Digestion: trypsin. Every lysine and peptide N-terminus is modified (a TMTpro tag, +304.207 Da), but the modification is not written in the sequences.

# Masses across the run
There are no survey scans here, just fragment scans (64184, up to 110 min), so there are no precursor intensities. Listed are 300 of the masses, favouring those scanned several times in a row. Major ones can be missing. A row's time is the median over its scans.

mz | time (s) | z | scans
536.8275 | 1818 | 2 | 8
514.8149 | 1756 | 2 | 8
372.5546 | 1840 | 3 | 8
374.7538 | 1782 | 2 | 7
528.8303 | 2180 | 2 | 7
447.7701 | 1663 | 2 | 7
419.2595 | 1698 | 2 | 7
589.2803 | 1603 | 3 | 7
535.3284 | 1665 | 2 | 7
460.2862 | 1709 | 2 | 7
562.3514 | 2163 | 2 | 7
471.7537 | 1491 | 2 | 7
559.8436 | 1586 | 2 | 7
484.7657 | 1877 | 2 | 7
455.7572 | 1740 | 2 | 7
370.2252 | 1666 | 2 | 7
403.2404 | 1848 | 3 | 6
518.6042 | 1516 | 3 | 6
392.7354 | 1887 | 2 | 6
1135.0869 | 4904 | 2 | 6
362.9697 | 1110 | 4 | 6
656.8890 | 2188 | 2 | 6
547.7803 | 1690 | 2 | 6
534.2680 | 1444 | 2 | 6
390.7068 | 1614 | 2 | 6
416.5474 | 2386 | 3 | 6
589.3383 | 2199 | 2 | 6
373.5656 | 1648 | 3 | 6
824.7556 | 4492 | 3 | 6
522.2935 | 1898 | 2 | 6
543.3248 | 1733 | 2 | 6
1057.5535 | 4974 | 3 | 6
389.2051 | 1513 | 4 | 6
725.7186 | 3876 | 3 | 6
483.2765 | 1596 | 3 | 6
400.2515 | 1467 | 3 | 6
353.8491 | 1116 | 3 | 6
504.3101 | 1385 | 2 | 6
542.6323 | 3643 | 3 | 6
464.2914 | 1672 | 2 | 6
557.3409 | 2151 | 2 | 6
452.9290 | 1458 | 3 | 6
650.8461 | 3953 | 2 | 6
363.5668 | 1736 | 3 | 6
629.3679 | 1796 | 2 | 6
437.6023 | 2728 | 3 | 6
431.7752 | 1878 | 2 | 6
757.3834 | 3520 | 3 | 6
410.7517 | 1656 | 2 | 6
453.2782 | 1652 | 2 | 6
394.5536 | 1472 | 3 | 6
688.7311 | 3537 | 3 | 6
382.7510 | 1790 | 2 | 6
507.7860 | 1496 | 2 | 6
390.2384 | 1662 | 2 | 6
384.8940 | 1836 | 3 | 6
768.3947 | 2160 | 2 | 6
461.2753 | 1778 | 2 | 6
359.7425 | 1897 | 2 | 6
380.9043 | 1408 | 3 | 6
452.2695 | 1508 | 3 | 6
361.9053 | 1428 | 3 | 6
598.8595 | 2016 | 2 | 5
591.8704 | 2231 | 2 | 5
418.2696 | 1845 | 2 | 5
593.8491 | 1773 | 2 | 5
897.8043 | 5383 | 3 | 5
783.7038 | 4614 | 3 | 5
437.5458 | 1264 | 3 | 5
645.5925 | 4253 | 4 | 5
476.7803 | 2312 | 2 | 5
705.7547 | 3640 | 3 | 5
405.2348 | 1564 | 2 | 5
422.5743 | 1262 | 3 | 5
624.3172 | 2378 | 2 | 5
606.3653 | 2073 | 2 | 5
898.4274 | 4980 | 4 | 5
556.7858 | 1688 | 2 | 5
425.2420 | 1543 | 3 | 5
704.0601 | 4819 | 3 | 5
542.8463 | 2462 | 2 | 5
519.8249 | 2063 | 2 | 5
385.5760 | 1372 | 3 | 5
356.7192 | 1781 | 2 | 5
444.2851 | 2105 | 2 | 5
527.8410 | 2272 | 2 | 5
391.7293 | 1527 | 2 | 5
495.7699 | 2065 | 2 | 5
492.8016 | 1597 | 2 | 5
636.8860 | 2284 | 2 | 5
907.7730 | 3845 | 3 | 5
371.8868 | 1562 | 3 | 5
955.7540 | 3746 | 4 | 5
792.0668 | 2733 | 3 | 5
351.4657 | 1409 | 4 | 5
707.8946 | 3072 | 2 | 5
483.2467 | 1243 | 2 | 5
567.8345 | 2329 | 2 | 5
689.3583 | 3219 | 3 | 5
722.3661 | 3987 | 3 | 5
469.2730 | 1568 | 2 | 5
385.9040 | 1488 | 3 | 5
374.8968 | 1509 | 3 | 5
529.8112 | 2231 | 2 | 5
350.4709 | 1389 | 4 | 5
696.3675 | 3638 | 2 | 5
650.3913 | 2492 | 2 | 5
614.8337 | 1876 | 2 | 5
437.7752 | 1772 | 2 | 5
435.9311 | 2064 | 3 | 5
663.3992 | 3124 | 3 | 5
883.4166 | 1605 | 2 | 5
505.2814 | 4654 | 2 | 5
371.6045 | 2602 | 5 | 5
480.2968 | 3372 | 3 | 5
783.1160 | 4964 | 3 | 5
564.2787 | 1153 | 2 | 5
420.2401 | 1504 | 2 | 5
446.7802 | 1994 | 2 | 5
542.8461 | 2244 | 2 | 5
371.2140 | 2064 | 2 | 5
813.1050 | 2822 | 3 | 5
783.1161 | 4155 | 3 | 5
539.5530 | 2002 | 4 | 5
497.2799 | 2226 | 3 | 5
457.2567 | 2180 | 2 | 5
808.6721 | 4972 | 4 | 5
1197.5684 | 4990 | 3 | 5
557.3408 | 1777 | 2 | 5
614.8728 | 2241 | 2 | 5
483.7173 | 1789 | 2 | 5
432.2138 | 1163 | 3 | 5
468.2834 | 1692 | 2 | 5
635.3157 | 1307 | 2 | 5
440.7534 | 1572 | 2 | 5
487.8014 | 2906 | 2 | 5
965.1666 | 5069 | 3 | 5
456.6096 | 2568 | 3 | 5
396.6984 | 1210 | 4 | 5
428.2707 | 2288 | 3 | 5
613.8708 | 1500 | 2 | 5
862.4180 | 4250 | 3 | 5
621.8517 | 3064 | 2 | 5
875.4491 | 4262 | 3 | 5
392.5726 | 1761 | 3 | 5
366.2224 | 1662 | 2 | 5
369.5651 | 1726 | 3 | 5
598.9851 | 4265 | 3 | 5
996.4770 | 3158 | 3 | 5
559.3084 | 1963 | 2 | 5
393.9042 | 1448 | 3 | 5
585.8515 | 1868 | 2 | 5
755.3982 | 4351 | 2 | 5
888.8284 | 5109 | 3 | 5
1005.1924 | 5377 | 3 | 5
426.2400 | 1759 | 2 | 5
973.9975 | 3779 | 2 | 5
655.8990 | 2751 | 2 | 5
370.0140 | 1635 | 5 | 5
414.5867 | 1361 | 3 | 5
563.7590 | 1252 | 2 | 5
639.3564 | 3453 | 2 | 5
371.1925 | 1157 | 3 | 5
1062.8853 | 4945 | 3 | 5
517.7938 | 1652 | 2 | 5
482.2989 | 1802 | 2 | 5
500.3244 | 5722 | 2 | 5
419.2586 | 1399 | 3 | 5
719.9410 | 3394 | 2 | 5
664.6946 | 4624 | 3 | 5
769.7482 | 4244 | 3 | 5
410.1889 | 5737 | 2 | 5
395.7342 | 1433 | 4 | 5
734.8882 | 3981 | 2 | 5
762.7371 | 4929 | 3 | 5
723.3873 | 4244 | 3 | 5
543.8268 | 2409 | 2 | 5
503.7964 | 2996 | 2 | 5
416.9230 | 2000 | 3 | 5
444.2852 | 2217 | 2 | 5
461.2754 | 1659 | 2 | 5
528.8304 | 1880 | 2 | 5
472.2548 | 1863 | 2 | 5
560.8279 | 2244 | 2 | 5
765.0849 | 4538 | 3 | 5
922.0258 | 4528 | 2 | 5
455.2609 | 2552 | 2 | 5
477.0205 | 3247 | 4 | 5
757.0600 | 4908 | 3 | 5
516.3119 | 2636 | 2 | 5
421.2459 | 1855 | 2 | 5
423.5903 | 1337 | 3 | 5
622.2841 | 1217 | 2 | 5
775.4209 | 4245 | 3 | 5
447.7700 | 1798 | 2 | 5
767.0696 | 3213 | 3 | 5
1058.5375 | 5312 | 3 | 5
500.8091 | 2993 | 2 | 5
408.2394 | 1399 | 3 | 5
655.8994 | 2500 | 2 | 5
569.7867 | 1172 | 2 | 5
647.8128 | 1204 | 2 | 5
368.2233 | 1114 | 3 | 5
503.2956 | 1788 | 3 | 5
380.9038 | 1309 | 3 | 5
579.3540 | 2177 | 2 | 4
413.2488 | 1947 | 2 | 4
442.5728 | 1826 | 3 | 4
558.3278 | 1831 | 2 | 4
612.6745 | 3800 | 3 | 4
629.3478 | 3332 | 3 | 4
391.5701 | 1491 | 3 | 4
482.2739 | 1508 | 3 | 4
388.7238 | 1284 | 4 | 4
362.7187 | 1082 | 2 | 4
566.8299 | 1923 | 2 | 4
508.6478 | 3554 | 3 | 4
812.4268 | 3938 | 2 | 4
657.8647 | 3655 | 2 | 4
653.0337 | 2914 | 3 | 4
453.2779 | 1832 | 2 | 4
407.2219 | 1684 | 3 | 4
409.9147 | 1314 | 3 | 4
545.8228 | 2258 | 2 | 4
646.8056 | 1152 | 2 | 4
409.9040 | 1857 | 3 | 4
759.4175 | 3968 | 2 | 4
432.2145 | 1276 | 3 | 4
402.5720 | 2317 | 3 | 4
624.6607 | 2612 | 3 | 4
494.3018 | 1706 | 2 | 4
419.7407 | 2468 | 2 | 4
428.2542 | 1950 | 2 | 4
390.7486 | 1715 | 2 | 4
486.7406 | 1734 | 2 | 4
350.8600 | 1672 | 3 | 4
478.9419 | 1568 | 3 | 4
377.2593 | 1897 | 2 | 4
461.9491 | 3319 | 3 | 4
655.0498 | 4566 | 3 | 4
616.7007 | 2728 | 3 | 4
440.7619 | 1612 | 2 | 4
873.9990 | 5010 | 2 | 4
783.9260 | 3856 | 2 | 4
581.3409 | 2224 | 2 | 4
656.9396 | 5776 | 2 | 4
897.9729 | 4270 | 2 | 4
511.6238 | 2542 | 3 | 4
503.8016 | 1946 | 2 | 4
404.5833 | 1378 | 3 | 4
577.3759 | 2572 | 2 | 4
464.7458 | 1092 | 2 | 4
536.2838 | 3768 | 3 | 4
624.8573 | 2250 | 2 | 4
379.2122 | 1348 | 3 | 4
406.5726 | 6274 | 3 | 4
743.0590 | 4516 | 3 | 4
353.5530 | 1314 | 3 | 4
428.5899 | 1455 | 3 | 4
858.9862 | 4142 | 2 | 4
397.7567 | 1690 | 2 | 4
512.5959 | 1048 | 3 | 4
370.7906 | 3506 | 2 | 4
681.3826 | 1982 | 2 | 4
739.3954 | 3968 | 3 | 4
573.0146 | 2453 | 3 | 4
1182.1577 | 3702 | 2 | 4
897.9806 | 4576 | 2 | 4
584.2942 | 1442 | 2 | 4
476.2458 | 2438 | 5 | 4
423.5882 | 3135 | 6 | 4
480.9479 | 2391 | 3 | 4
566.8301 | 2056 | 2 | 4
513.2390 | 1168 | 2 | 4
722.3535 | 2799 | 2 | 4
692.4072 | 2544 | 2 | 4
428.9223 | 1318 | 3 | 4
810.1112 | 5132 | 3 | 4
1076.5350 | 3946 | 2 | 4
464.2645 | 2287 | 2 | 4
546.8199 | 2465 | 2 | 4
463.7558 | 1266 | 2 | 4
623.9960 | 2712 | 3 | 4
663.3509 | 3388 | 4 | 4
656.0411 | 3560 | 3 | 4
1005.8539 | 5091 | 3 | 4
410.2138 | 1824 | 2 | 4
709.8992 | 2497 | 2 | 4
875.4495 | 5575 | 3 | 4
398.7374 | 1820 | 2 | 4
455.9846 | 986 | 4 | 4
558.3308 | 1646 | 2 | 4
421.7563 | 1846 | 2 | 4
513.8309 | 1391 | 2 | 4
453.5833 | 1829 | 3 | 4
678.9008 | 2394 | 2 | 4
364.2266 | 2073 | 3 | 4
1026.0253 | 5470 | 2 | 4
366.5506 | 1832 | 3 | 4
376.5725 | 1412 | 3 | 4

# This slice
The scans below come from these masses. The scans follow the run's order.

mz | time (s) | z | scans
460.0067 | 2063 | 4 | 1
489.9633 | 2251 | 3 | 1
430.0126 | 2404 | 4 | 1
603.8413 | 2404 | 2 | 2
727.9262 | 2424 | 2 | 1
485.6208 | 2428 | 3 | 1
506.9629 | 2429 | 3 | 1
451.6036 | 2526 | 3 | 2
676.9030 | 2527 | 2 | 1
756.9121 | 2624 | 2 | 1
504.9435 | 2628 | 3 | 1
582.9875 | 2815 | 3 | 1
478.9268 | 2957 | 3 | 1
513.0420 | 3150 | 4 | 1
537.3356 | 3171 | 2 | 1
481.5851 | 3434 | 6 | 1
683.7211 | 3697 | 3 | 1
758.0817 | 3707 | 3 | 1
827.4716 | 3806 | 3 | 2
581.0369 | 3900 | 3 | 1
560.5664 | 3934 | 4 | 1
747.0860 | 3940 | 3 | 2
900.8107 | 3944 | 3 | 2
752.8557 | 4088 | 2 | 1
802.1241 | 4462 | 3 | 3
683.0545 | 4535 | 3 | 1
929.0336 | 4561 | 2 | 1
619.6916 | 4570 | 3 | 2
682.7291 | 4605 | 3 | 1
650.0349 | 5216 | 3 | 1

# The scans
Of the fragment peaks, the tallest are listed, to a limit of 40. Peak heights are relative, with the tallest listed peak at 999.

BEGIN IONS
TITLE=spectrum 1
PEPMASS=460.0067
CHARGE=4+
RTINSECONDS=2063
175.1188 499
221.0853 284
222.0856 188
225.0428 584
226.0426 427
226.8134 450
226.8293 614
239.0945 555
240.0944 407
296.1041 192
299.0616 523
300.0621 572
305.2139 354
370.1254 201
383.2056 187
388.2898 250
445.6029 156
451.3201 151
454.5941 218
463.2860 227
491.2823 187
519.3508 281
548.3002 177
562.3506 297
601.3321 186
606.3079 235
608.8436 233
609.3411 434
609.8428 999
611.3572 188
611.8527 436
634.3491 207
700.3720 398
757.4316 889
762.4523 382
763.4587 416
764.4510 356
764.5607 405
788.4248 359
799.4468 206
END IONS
Candidate peptides: not identified

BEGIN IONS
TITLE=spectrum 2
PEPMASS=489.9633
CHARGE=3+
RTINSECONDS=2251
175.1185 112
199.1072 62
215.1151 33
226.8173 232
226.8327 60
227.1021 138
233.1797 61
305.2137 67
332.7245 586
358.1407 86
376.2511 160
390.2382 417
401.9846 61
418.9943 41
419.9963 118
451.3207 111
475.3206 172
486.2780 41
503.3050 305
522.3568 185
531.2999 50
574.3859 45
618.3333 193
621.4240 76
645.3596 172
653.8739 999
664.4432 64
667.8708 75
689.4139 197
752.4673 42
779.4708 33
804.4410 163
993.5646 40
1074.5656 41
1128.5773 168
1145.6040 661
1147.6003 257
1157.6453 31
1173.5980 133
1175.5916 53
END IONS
Candidate peptides:
1. AVVDDGKR (high)
Explained peaks: 175.12 (y1) | 305.21 (whole tag) | 332.72 (y3(2+)) | 376.25 (b1) | 390.24 (y4(2+)) | 475.32 (b2) | 574.39 (b3) | 664.44 (y3) | 689.41 (b4) | 779.47 (y4) | 804.44 (b5) | 993.56 (y6)

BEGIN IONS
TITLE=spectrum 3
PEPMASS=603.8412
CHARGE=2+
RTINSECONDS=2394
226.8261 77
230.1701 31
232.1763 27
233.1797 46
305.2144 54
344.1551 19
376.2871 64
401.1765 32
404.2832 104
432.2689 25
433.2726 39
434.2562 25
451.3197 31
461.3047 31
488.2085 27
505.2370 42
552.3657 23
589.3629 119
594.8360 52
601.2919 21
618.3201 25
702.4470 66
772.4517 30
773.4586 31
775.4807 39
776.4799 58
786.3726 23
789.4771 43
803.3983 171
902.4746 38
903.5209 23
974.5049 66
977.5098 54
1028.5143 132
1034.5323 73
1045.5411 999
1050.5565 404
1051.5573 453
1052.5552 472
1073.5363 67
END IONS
Candidate peptides:
1. VGQLSGGER (high)
Explained peaks: 305.21 (whole tag) | 344.16 (y3-NH3) | 376.29 (a1) | 401.18 (y4-NH3) | 404.28 (b1) | 461.30 (b2) | 488.21 (y5-NH3) | 505.24 (y5) | 589.36 (b3) | 594.84 (parent-H2O(2+)) | 601.29 (y6-NH3) | 618.32 (y6) | 702.45 (b4) | 772.45 (b5-NH3) | 786.37 (y8-NH3) | 789.48 (b5) | 803.40 (y8) | 903.52 (b7)

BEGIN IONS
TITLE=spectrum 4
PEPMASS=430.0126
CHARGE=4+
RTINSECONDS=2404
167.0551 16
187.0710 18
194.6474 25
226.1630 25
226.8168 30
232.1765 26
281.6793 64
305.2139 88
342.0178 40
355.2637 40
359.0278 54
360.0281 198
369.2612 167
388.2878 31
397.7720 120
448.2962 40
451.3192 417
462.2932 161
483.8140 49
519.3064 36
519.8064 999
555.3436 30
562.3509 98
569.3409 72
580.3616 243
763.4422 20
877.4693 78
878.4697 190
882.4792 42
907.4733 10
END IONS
Candidate peptides:
1. KGEDVEK (high)
Explained peaks: 187.07 (internal GE) | 226.16 (y1(2+)) | 281.68 (y2-H2O(2+)) | 305.21 (whole tag) | 369.26 (b1(2+)) | 397.77 (b2(2+)) | 451.32 (y1) | 462.29 (b3(2+)) | 519.81 (b4(2+)) | 562.35 (y2-H2O) | 569.34 (b5(2+)) | 580.36 (y2)

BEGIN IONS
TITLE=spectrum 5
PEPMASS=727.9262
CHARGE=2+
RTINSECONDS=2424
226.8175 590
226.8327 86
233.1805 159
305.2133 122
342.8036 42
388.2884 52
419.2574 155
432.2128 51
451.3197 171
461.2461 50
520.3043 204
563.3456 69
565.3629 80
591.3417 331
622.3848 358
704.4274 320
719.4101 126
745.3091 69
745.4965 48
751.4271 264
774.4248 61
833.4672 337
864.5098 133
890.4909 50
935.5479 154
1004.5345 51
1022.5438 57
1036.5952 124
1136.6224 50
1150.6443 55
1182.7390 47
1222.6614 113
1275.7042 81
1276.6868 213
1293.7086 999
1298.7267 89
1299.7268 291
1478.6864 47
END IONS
Candidate peptides:
1. NTAIEGNK (high)
Explained peaks: 305.21 (whole tag) | 419.26 (b1) | 451.32 (y1) | 520.30 (b2) | 563.35 (a3) | 565.36 (y2) | 591.34 (b3) | 622.38 (y3) | 704.43 (b4) | 719.41 (parent-NH3(2+)) | 751.43 (y4) | 833.47 (b5) | 864.51 (y5) | 890.49 (b6) | 935.55 (y6) | 1004.53 (b7) | 1036.60 (y7)

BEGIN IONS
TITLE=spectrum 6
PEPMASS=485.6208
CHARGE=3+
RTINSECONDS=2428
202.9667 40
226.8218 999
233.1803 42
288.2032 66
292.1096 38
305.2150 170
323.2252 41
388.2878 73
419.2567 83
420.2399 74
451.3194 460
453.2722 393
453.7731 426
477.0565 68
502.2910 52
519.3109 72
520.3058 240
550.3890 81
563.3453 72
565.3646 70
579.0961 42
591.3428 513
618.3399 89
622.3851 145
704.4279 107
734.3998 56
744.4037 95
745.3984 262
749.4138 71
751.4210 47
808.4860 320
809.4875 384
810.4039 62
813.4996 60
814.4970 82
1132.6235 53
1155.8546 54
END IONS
Same neutral mass as scan 5, in a different charge state and at about the same time. The peaks in common include scan 5's b1, b2, b3, b4, y1, y2, y3 and y4.
Candidate peptides:
1. NTAIEGNK (high)
Explained peaks: 305.22 (whole tag) | 419.26 (b1) | 451.32 (y1) | 502.29 (b2-H2O) | 520.31 (b2) | 563.35 (a3) | 565.36 (y2) | 591.34 (b3) | 622.39 (y3) | 704.43 (b4) | 734.40 (y4-NH3) | 751.42 (y4)

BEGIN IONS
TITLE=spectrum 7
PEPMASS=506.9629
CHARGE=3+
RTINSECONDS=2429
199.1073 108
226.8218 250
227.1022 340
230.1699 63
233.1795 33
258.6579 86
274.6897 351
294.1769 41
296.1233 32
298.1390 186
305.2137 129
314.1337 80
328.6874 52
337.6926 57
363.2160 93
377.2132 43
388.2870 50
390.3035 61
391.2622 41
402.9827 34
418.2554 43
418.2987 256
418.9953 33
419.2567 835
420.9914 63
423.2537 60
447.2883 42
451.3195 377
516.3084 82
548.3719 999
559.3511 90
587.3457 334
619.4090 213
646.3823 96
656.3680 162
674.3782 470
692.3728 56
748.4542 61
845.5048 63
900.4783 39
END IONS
Candidate peptides:
1. NPASPEAPK (high)
Explained peaks: 199.11 (internal PE-CO) | 227.10 (internal PE) | 274.69 (y2(2+)) | 296.12 (internal SPE-H2O) | 298.14 (internal PEA) | 305.21 (whole tag) | 314.13 (internal SPE) | 391.26 (a1) | 419.26 (b1) | 423.25 (y5(2+)) | 451.32 (y1) | 516.31 (b2) | 548.37 (y2) | 559.35 (a3) | 587.35 (b3) | 619.41 (y3) | 646.38 (a4) | 656.37 (b4-H2O) | 674.38 (b4) | 748.45 (y4) | 845.50 (y5) | 900.48 (b6)

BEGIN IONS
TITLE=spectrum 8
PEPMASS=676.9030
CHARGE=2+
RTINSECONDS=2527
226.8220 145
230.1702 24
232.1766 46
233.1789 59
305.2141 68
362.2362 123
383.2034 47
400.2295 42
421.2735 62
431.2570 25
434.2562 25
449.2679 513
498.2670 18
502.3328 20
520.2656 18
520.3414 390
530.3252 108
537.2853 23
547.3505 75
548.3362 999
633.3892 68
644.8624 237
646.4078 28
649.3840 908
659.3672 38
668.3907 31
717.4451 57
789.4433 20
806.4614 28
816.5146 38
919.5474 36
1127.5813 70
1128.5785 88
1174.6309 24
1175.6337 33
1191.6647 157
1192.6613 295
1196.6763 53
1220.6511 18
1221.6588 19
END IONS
Candidate peptides:
1. EIVAVHPQR (fairly high)
Explained peaks: 305.21 (whole tag) | 383.20 (y3-NH3) | 400.23 (y3) | 434.26 (b1) | 520.27 (y4-NH3) | 537.29 (y4) | 646.41 (b3) | 668.39 (parent-NH3(2+)) | 717.45 (b4) | 806.46 (y7) | 816.51 (b5) | 919.55 (y8)

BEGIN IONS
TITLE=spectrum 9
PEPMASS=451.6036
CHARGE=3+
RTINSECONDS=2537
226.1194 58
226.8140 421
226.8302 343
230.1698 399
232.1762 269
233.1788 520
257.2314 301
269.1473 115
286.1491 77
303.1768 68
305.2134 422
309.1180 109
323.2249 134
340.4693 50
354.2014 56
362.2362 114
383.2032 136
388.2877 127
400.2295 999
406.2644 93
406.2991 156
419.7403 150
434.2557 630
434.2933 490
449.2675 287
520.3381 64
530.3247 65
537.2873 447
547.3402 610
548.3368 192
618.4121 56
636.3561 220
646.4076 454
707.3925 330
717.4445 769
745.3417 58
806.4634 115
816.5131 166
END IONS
Same neutral mass as scan 8, at another charge and at about the same time. The peaks in common include scan 8's b1, b3, b4, b5, y3, y4 and y7.
Candidate peptides:
1. EIVAVHPQR (high)
Explained peaks: 226.12 (internal PQ) | 269.15 (y4(2+)) | 286.15 (y2-NH3) | 303.18 (y2) | 305.21 (whole tag) | 354.20 (y6(2+)) | 383.20 (y3-NH3) | 400.23 (y3) | 406.26 (a1) | 434.26 (b1) | 537.29 (y4) | 547.34 (b2) | 618.41 (a3) | 636.36 (y5) | 646.41 (b3) | 707.39 (y6) | 717.44 (b4) | 806.46 (y7) | 816.51 (b5)

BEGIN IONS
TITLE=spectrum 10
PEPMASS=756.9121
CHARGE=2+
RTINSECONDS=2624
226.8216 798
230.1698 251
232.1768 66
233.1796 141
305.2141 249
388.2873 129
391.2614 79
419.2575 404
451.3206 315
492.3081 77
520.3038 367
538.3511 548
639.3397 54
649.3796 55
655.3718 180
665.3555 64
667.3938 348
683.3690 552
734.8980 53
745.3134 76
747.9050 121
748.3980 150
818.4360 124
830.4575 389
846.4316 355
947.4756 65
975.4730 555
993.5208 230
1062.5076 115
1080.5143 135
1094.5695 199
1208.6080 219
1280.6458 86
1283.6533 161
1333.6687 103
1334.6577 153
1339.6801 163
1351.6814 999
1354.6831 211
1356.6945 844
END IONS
Candidate peptides:
1. NTYYESK (high)
Explained peaks: 305.21 (whole tag) | 391.26 (a1) | 419.26 (b1) | 451.32 (y1) | 492.31 (a2) | 520.30 (b2) | 538.35 (y2) | 649.38 (y3-H2O) | 655.37 (a3) | 665.36 (b3-H2O) | 667.39 (y3) | 683.37 (b3) | 747.91 (parent-H2O(2+)) | 748.40 (parent-NH3(2+)) | 818.44 (a4) | 830.46 (y4) | 846.43 (b4) | 947.48 (a5) | 975.47 (b5) | 993.52 (y5) | 1062.51 (b6) | 1094.57 (y6)

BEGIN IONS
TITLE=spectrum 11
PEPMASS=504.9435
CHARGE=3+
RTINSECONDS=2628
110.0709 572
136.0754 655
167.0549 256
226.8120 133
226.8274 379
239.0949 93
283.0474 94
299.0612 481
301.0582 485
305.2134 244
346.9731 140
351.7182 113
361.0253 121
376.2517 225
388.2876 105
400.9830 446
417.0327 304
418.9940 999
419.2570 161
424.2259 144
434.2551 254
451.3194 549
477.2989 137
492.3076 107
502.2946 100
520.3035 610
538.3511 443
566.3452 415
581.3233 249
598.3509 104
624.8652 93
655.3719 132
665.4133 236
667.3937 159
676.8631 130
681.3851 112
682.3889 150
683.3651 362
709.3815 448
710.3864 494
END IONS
The same neutral mass as scan 10, in a different charge state and at about the same time. The peaks in common include that scan's b1, b2, b3, y1, y2 and y3.
Candidate peptides:
1. NTYYESK (high)
Explained peaks: 136.08 (Imm-Y) | 305.21 (whole tag) | 419.26 (b1) | 451.32 (y1) | 492.31 (a2) | 502.29 (b2-H2O) | 520.30 (b2) | 538.35 (y2) | 655.37 (a3) | 667.39 (y3) | 683.37 (b3)

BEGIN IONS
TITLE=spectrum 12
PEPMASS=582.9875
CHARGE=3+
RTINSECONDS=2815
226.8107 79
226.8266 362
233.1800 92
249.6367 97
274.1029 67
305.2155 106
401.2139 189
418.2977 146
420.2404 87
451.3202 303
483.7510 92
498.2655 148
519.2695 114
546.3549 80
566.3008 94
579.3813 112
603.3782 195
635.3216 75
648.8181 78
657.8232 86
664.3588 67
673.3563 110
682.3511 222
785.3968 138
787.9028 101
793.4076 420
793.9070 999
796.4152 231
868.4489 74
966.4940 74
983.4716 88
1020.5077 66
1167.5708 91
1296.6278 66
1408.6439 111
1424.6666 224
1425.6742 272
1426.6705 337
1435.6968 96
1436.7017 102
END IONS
Candidate peptides:
1. DRNFEAMQK (high)
Explained peaks: 305.22 (whole tag) | 420.24 (b1) | 451.32 (y1) | 483.75 (b5(2+)) | 519.27 (b6(2+)) | 579.38 (y2) | 648.82 (b8(2+)) | 664.36 (y8(2+)) | 673.36 (b3-NH3) | 966.49 (b5) | 1020.51 (b6-NH3) | 1296.63 (b8)

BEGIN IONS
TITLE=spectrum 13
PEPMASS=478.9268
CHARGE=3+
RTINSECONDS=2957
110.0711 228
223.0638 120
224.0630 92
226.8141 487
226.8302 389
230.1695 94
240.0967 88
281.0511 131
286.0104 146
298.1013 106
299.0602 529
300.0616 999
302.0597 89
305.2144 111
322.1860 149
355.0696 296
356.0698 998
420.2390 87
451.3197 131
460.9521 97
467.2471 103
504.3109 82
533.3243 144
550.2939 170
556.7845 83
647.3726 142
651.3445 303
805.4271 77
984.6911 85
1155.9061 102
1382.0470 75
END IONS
Candidate peptides:
1. LDNHTVEFR (fairly high)
Explained peaks: 110.07 (Imm-H) | 305.21 (whole tag) | 322.19 (y2) | 533.32 (b2) | 550.29 (y4) | 647.37 (b3) | 651.34 (y5)

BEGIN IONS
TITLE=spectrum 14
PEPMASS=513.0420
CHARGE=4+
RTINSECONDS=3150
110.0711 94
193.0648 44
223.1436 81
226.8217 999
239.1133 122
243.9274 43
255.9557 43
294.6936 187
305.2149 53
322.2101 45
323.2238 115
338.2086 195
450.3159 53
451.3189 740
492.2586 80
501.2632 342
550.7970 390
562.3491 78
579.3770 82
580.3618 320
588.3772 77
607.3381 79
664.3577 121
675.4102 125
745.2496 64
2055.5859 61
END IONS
Candidate peptides:
1. THLTEDVINAAEK (high)
Explained peaks: 110.07 (Imm-H) | 305.21 (whole tag) | 451.32 (y1) | 492.26 (b6-H2O(2+)) | 501.26 (b6(2+)) | 550.80 (b7(2+)) | 562.35 (y2-H2O) | 580.36 (y2) | 607.34 (b8(2+)) | 664.36 (b9(2+))

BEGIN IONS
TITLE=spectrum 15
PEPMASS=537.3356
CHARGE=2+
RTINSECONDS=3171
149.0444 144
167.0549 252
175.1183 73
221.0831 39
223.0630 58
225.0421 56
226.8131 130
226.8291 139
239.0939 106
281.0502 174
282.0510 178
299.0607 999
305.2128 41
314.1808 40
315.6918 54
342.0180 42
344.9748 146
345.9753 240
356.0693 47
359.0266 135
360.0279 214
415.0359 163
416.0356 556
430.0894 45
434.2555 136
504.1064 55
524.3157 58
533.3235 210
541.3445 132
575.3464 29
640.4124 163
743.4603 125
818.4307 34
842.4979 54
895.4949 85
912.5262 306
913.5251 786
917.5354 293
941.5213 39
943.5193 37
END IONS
Candidate peptides:
1. EVPIVGR (fairly high)
Explained peaks: 175.12 (y1) | 305.21 (whole tag) | 314.18 (y3-NH3) | 434.26 (b1) | 524.32 (y5-NH3) | 533.32 (b2) | 541.34 (y5) | 640.41 (y6) | 743.46 (b4)

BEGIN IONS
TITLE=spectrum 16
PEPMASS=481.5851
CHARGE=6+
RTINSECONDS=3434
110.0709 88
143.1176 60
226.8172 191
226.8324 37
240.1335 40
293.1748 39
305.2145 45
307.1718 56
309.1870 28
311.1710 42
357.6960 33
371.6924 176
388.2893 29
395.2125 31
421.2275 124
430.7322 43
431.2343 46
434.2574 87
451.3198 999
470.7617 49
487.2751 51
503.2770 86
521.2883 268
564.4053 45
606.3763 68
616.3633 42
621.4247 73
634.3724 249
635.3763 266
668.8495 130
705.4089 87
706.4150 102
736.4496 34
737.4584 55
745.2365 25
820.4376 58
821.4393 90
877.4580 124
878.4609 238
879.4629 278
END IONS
Candidate peptides:
1. NGHEVVLWGHDPEHIATLERDR (fairly high)
Explained peaks: 110.07 (Imm-H) | 305.21 (whole tag) | 307.17 (b3(2+)) | 371.69 (b4(2+)) | 395.21 (y6(2+)) | 421.23 (b5(2+)) | 430.73 (y7(2+)) | 431.23 (y7(2+) iso1) | 470.76 (b6(2+)) | 487.28 (y8(2+)) | 668.85 (y11(2+))
Looks chimeric with: ESLADGIK (3+), giving 451.32 (y1) | 521.29 (b2) | 564.41 (y2) | 621.42 (y3) | 634.37 (b3) | 705.41 (b4) | 736.45 (y4) | 820.44 (b5) | 877.46 (b6)

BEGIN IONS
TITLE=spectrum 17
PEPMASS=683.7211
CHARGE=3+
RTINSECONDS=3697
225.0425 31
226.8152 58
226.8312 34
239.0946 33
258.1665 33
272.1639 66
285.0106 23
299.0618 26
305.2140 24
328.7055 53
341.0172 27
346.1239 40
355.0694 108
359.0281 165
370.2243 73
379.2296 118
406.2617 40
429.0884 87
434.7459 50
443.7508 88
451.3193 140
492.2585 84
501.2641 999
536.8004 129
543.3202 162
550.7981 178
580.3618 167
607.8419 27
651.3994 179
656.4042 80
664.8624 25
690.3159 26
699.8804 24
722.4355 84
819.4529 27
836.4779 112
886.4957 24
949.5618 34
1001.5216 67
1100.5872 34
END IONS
The same neutral mass as scan 14, in a different charge state, but 9 min later. The peaks in common include that scan's b6(2+), b7(2+), y1 and y2.
Candidate peptides:
1. THLTEDVINAAEK (high)
Explained peaks: 272.16 (b2(2+)) | 305.21 (whole tag) | 328.71 (b3(2+)) | 346.12 (internal TED) | 370.22 (b4-H2O(2+)) | 379.23 (b4(2+)) | 406.26 (b1) | 434.75 (b5-H2O(2+)) | 443.75 (b5(2+)) | 451.32 (y1) | 492.26 (b6-H2O(2+)) | 501.26 (b6(2+)) | 543.32 (b2) | 550.80 (b7(2+)) | 580.36 (y2) | 651.40 (y3) | 656.40 (b3) | 699.88 (b10(2+)) | 722.44 (y4) | 819.45 (y5-NH3) | 836.48 (y5) | 886.50 (b5) | 949.56 (y6) | 1001.52 (b6) | 1100.59 (b7)

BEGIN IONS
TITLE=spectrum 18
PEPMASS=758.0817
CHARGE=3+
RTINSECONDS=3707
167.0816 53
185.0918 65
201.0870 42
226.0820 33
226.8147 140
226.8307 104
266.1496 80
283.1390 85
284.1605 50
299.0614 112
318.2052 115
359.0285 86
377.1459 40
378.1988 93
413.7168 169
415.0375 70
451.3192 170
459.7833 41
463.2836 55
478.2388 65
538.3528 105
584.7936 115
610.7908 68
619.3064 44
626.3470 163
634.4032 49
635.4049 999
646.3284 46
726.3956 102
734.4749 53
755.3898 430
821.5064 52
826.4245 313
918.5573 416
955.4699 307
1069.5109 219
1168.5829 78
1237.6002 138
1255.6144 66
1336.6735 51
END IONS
Candidate peptides:
1. TGYEAENVSVPSVPSK (high)
Explained peaks: 167.08 (internal PS-H2O) | 185.09 (internal PS) | 201.09 (internal EA) | 266.15 (internal SVP-H2O) | 284.16 (internal SVP) | 318.21 (y3(2+)) | 451.32 (y1) | 459.78 (y6(2+)) | 463.28 (b2) | 538.35 (y2) | 626.35 (b3) | 635.40 (y3) | 734.47 (y4) | 755.39 (b4) | 821.51 (y5) | 826.42 (b5) | 918.56 (y6) | 955.47 (b6) | 1069.51 (b7) | 1168.58 (b8) | 1237.60 (b9-H2O) | 1255.61 (b9) | 1336.67 (b10-H2O)

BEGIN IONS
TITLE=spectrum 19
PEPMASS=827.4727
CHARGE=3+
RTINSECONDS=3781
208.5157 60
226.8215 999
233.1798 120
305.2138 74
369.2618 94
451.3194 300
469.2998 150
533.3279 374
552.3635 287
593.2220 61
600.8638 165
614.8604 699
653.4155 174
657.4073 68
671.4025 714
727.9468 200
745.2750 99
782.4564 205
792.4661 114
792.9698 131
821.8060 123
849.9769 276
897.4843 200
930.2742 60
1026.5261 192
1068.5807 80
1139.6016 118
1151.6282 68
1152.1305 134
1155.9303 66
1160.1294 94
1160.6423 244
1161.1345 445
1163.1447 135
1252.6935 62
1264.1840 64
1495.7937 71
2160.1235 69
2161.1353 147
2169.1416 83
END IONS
Candidate peptides:
1. KAEQYLLEN(+0.98)ETTK (high)
Explained peaks: 305.21 (whole tag) | 369.26 (b1(2+)) | 451.32 (y1) | 469.30 (b3(2+)) | 533.33 (b4(2+)) | 552.36 (y2) | 614.86 (b5(2+)) | 653.42 (y3) | 671.40 (b6(2+)) | 727.95 (b7(2+)) | 782.46 (y4) | 792.47 (b8(2+)) | 792.97 (b8(2+) iso1) | 821.81 (parent-NH3(3+)) | 849.98 (b9(2+)) | 897.48 (y5) | 1026.53 (y6) | 1139.60 (y7) | 1252.69 (y8)

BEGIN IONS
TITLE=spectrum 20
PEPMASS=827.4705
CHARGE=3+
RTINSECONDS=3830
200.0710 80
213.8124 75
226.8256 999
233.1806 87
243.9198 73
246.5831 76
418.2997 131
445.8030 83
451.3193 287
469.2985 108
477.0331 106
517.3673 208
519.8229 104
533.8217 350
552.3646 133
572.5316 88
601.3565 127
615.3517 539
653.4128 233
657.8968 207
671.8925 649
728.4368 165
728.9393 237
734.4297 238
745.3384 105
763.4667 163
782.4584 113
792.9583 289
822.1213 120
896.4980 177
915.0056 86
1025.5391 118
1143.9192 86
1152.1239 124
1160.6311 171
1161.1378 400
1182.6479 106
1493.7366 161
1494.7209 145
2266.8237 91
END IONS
The same precursor as scan 19. A modification may sit on another residue here, which would move the fragments between the two sites. The peaks in common include scan 19's b3(2+), y1, y2, y3 and y4.
Candidate peptides:
1. KAEQ(+0.98)YLLENETTK (high)
Explained peaks: 451.32 (y1) | 469.30 (b3(2+)) | 533.82 (b4(2+)) | 552.36 (y2) | 615.35 (b5(2+)) | 653.41 (y3) | 671.89 (b6(2+)) | 728.44 (b7(2+)) | 728.94 (b7(2+) iso1) | 782.46 (y4) | 792.96 (b8(2+)) | 896.50 (y5) | 1025.54 (y6)

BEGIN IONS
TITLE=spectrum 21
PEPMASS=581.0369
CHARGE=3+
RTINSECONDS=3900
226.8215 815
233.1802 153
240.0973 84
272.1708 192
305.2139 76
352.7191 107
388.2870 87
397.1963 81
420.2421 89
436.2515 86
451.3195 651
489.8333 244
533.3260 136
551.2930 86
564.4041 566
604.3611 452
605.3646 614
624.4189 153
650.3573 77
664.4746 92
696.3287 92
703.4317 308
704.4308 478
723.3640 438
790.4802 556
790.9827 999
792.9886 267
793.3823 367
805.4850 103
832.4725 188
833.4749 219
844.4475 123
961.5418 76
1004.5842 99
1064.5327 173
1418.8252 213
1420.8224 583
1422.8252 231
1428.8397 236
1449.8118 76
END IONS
Candidate peptides:
1. KLQLVGVGYR (fairly high)
Explained peaks: 305.21 (whole tag) | 489.83 (b3(2+)) | 551.29 (y5) | 624.42 (b6(2+)) | 650.36 (y6) | 1004.58 (y9)

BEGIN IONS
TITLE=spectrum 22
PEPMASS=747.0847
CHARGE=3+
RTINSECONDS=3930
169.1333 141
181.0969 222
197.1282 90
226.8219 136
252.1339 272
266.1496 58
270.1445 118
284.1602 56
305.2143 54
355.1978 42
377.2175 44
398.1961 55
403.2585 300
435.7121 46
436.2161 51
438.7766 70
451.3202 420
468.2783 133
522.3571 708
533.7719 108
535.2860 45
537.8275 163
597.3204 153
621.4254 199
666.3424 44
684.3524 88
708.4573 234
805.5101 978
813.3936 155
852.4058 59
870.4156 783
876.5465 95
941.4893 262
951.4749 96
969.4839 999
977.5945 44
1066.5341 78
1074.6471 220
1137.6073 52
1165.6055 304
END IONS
Candidate peptides:
1. YESEGVPVPTAPSVAK (high)
Explained peaks: 169.13 (internal VP-CO) | 197.13 (internal VP) | 252.13 (internal PTA-H2O) | 266.15 (internal PSV-H2O) | 270.14 (internal PTA) | 284.16 (internal PSV) | 305.21 (whole tag) | 355.20 (internal APSV) | 403.26 (y5(2+)) | 438.78 (y6(2+)) | 451.32 (y1) | 468.28 (b1) | 522.36 (y2) | 537.83 (y8(2+)) | 597.32 (b2) | 621.43 (y3) | 666.34 (b3-H2O) | 684.35 (b3) | 708.46 (y4) | 805.51 (y5) | 813.39 (b4) | 852.41 (b5-H2O) | 870.42 (b5) | 876.55 (y6) | 941.49 (a6) | 951.47 (b6-H2O) | 969.48 (b6) | 977.59 (y7) | 1066.53 (b7) | 1074.65 (y8) | 1137.61 (a8) | 1165.61 (b8)

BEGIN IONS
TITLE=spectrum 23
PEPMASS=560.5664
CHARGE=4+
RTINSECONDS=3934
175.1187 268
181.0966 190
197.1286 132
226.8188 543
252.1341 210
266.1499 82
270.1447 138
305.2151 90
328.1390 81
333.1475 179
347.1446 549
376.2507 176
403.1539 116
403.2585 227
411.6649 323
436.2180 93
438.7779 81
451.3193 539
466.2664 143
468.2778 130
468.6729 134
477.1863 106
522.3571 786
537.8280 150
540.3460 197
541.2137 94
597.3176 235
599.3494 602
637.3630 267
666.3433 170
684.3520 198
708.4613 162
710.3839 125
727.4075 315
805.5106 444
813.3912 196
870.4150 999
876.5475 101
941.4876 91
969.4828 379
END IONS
The same neutral mass as scan 22, in a different charge state and at about the same time. The peaks in common include that scan's y1, y2, y4, y5, y5(2+), y6, y6(2+) and y8(2+).
Candidate peptides:
1. YESEGVPVPTAPSVAK (high)
Explained peaks: 197.13 (internal VP) | 252.13 (internal PTA-H2O) | 270.14 (internal PTA) | 305.22 (whole tag) | 403.26 (y5(2+)) | 438.78 (y6(2+)) | 451.32 (y1) | 466.27 (internal PVPTA) | 468.28 (b1) | 522.36 (y2) | 537.83 (y8(2+)) | 597.32 (b2) | 666.34 (b3-H2O) | 684.35 (b3) | 708.46 (y4) | 805.51 (y5) | 813.39 (b4) | 870.42 (b5) | 876.55 (y6) | 941.49 (a6) | 969.48 (b6)

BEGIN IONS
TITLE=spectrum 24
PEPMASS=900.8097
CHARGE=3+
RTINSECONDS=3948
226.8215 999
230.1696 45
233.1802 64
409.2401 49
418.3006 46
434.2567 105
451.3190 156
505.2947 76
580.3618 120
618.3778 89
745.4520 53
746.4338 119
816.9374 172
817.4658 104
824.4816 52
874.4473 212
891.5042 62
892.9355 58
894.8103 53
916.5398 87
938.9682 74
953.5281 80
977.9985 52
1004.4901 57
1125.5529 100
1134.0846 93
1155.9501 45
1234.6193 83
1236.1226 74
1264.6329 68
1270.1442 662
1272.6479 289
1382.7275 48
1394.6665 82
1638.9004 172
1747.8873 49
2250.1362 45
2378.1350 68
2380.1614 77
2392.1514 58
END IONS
Candidate peptides:
1. EALQAVYARPNDDEMIEK (high)
Explained peaks: 434.26 (b1) | 451.32 (y1) | 505.29 (b2) | 580.36 (y2) | 618.38 (b3) | 746.43 (b4) | 816.94 (b12(2+)) | 817.47 (b5) | 824.48 (y4) | 874.45 (b13(2+)) | 892.94 (y12(2+)) | 894.81 (parent-H2O(3+)) | 916.54 (b6) | 938.97 (b14(2+)) | 953.53 (y5) | 978.00 (y14(2+)) | 1004.49 (b15(2+)) | 1125.55 (b17(2+)) | 1134.08 (y17(2+)) | 1394.67 (y9) | 1747.89 (b13)

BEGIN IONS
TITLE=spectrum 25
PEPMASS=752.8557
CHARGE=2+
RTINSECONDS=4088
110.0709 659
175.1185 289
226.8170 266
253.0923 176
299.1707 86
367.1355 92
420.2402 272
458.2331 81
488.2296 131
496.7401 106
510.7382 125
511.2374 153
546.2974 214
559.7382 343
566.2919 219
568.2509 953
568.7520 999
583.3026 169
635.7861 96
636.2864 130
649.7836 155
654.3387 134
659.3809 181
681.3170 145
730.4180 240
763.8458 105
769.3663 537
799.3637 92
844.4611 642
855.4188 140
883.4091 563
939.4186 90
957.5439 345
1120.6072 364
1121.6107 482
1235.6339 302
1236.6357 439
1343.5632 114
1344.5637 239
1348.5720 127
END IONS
Candidate peptides:
1. WMSDDLYDR (fairly high)
Explained peaks: 175.12 (y1) | 566.29 (y4) | 681.32 (y5) | 939.42 (b5)
Looks chimeric with: DYADNHDYINALANSVR (3+), giving 546.30 (y5) | 583.30 (b2) | 654.34 (b3) | 659.38 (y6) | 730.42 (y7) | 769.37 (b4) | 844.46 (y8) | 883.41 (b5) | 957.54 (y9) | 1120.61 (y10) | 1235.63 (y11)

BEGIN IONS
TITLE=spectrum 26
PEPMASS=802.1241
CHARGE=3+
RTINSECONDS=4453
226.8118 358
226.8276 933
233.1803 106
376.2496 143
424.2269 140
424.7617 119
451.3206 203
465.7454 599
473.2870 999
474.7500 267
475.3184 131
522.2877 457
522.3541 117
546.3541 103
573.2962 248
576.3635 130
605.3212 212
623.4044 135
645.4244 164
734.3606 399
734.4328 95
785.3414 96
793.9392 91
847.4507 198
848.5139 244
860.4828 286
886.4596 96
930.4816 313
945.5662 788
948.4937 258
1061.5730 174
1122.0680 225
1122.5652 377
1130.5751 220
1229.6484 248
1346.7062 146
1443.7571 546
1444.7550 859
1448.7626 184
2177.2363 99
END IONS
Candidate peptides:
1. DNAEITIVGELPPQTAK (high)
Explained peaks: 424.76 (y5(2+)) | 451.32 (y1) | 473.29 (y6(2+)) | 522.35 (y2) | 605.32 (b3) | 623.40 (y3) | 734.36 (b4) | 734.43 (y4-NH3) | 847.45 (b5) | 848.51 (y5) | 930.48 (b6-H2O) | 945.57 (y6) | 948.49 (b6) | 1061.57 (b7) | 1346.71 (b10)

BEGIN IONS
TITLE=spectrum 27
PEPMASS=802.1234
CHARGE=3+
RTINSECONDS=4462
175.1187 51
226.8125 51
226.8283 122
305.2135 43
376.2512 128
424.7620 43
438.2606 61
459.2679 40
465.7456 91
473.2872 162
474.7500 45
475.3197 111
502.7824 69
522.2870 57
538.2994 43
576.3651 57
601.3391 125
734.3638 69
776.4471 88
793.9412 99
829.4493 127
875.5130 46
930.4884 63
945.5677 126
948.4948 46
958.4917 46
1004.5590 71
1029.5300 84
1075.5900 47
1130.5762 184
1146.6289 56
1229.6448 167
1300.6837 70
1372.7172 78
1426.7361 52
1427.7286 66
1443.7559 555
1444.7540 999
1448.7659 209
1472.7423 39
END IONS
The same precursor as scan 26 and at about the same time. Recurring here: scan 26's b4, b6, y5(2+), y6 and y6(2+).
Candidate peptides:
1. DNAEITIVGELPPQTAK (fairly high)
Explained peaks: 305.21 (whole tag) | 424.76 (y5(2+)) | 473.29 (y6(2+)) | 734.36 (b4) | 930.49 (b6-H2O) | 945.57 (y6) | 948.49 (b6)

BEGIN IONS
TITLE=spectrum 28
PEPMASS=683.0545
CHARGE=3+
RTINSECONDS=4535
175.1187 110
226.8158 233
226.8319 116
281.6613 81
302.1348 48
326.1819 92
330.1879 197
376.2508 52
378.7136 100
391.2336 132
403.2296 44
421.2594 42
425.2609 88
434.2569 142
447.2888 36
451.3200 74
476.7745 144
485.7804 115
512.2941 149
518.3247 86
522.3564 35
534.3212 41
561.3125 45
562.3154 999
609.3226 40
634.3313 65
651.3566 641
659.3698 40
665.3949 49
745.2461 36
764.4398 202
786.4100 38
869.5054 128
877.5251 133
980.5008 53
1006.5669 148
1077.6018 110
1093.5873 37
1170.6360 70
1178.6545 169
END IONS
Candidate peptides:
1. EQPPITAELLPEIHR (high)
Explained peaks: 175.12 (y1) | 302.13 (internal TAE) | 326.18 (y5(2+)) | 425.26 (y3) | 434.26 (b1) | 534.32 (a2) | 562.32 (b2) | 609.32 (internal PPITAE) | 634.33 (y5-NH3) | 651.36 (y5) | 659.37 (b3) | 764.44 (y6) | 869.51 (b5) | 877.53 (y7) | 1006.57 (y8) | 1077.60 (y9) | 1170.64 (b8) | 1178.65 (y10)

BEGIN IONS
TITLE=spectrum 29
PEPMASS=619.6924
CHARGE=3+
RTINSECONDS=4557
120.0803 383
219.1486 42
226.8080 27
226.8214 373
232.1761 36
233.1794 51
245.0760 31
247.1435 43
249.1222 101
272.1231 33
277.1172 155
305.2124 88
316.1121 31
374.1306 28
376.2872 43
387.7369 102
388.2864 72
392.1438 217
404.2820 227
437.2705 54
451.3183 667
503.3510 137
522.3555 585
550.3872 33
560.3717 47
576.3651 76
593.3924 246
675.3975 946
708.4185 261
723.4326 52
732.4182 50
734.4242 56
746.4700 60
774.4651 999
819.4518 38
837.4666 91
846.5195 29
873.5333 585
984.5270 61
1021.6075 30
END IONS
Candidate peptides:
1. VVGDVVFEDAAK (high)
Explained peaks: 120.08 (Imm-F) | 219.15 (internal VF-CO) | 245.08 (internal ED) | 247.14 (internal VF) | 249.12 (internal FE-CO) | 272.12 (internal VGD) | 277.12 (internal FE) | 305.21 (whole tag) | 316.11 (internal EDA) | 374.13 (internal FED-H2O) | 376.29 (a1) | 392.14 (internal FED) | 404.28 (b1) | 451.32 (y1) | 503.35 (b2) | 522.36 (y2) | 560.37 (b3) | 576.37 (y3-NH3) | 593.39 (y3) | 675.40 (b4) | 708.42 (y4) | 746.47 (a5) | 774.47 (b5) | 819.45 (y5-H2O) | 837.47 (y5) | 873.53 (b6) | 984.53 (y6)

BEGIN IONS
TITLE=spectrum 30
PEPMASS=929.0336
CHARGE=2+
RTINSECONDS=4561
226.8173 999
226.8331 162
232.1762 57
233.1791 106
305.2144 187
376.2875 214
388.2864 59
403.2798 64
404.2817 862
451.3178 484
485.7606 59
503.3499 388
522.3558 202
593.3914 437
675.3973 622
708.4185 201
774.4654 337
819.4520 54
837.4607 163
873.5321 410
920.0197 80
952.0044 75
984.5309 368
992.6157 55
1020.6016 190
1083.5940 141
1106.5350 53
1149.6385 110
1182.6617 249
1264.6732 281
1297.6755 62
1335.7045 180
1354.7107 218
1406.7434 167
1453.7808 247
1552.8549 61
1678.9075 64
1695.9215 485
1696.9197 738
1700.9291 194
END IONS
The same neutral mass as scan 29, at another charge and at about the same time. The peaks in common include that scan's b5, b6, y1, y2, y3, y4, y5 and y6.
Candidate peptides:
1. VVGDVVFEDAAK (high)
Explained peaks: 305.21 (whole tag) | 376.29 (a1) | 404.28 (b1) | 451.32 (y1) | 503.35 (b2) | 522.36 (y2) | 593.39 (y3) | 675.40 (b4) | 708.42 (y4) | 774.47 (b5) | 819.45 (y5-H2O) | 837.46 (y5) | 873.53 (b6) | 920.02 (parent-H2O(2+)) | 984.53 (y6) | 1020.60 (b7) | 1083.59 (y7) | 1149.64 (b8) | 1182.66 (y8) | 1264.67 (b9) | 1335.70 (b10) | 1354.71 (y10) | 1406.74 (b11) | 1453.78 (y11)

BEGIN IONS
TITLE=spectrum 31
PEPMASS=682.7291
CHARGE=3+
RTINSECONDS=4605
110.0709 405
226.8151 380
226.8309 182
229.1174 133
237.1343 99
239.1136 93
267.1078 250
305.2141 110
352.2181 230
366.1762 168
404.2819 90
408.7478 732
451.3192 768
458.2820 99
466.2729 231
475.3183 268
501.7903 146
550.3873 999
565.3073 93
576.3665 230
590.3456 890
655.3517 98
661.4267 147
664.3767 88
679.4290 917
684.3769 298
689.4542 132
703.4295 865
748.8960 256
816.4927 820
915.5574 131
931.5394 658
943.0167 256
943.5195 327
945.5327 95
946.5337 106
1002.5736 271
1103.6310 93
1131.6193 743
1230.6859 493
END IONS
Candidate peptides:
1. GIDILDAEVHEVK (high)
Explained peaks: 110.07 (Imm-H) | 229.12 (internal ID) | 237.13 (internal VH) | 239.11 (internal HE-CO) | 267.11 (internal HE) | 305.21 (whole tag) | 366.18 (internal EVH) | 408.75 (y4(2+)) | 451.32 (y1) | 458.28 (y5(2+)) | 475.32 (b2) | 550.39 (y2) | 590.35 (b3) | 679.43 (y3) | 684.38 (b10(2+)) | 703.43 (b4) | 748.90 (b11(2+)) | 816.49 (y4) | 915.56 (y5) | 931.54 (b6) | 1002.57 (b7) | 1103.63 (a8) | 1131.62 (b8) | 1230.69 (b9)
Looks chimeric with: VATLEDATEM(+15.99)VNLYR (3+), giving 565.31 (y4) | 576.37 (b3) | 664.38 (y5) | 689.45 (b4)

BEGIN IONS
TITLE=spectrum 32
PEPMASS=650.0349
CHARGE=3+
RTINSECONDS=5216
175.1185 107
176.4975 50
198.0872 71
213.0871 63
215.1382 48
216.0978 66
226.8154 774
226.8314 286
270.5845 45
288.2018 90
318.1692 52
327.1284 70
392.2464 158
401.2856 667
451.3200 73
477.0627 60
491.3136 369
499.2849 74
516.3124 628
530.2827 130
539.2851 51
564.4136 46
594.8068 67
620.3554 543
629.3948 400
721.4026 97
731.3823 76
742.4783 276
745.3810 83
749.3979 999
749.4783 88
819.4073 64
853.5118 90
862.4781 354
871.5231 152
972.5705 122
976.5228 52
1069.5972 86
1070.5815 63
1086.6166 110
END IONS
Candidate peptides:
1. SVEELNTELLN(+0.98)LLR (high)
Explained peaks: 175.12 (y1) | 198.09 (internal NT-H2O) | 216.10 (internal NT) | 288.20 (y2) | 392.25 (b1) | 401.29 (y3) | 491.31 (b2) | 499.28 (y4-NH3) | 516.31 (y4) | 620.36 (b3) | 629.39 (y5) | 721.40 (a4) | 731.38 (b4-H2O) | 742.48 (y6) | 749.40 (b4) | 853.51 (y7-H2O) | 862.48 (b5) | 871.52 (y7) | 972.57 (y8) | 976.52 (b6) | 1086.62 (y9)

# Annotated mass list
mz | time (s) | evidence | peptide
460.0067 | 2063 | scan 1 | unassigned
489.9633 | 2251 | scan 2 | AVVDDGKR
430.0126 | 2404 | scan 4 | KGEDVEK
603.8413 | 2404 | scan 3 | VGQLSGGER
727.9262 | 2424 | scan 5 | NTAIEGNK
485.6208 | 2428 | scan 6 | NTAIEGNK
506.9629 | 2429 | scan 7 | NPASPEAPK
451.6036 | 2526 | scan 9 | EIVAVHPQR
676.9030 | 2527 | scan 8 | EIVAVHPQR
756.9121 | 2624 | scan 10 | NTYYESK
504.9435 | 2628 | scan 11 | NTYYESK
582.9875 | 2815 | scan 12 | DRNFEAMQK
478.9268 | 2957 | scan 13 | LDNHTVEFR
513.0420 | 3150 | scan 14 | THLTEDVINAAEK
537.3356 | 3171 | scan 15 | EVPIVGR
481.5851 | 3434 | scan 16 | NGHEVVLWGHDPEHIATLERDR
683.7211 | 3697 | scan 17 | THLTEDVINAAEK
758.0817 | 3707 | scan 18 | TGYEAENVSVPSVPSK
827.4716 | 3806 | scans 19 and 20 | KAEQYLLEN(+0.98)ETTK
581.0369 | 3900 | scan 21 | KLQLVGVGYR
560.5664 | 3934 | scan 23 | YESEGVPVPTAPSVAK
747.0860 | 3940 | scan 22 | YESEGVPVPTAPSVAK
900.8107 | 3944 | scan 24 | EALQAVYARPNDDEMIEK
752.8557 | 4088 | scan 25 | WMSDDLYDR
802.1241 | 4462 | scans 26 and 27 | DNAEITIVGELPPQTAK
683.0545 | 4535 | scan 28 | EQPPITAELLPEIHR
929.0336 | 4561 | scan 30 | VVGDVVFEDAAK
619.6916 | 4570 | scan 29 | VVGDVVFEDAAK
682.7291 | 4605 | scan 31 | GIDILDAEVHEVK
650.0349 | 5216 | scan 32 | SVEELNTELLN(+0.98)LLR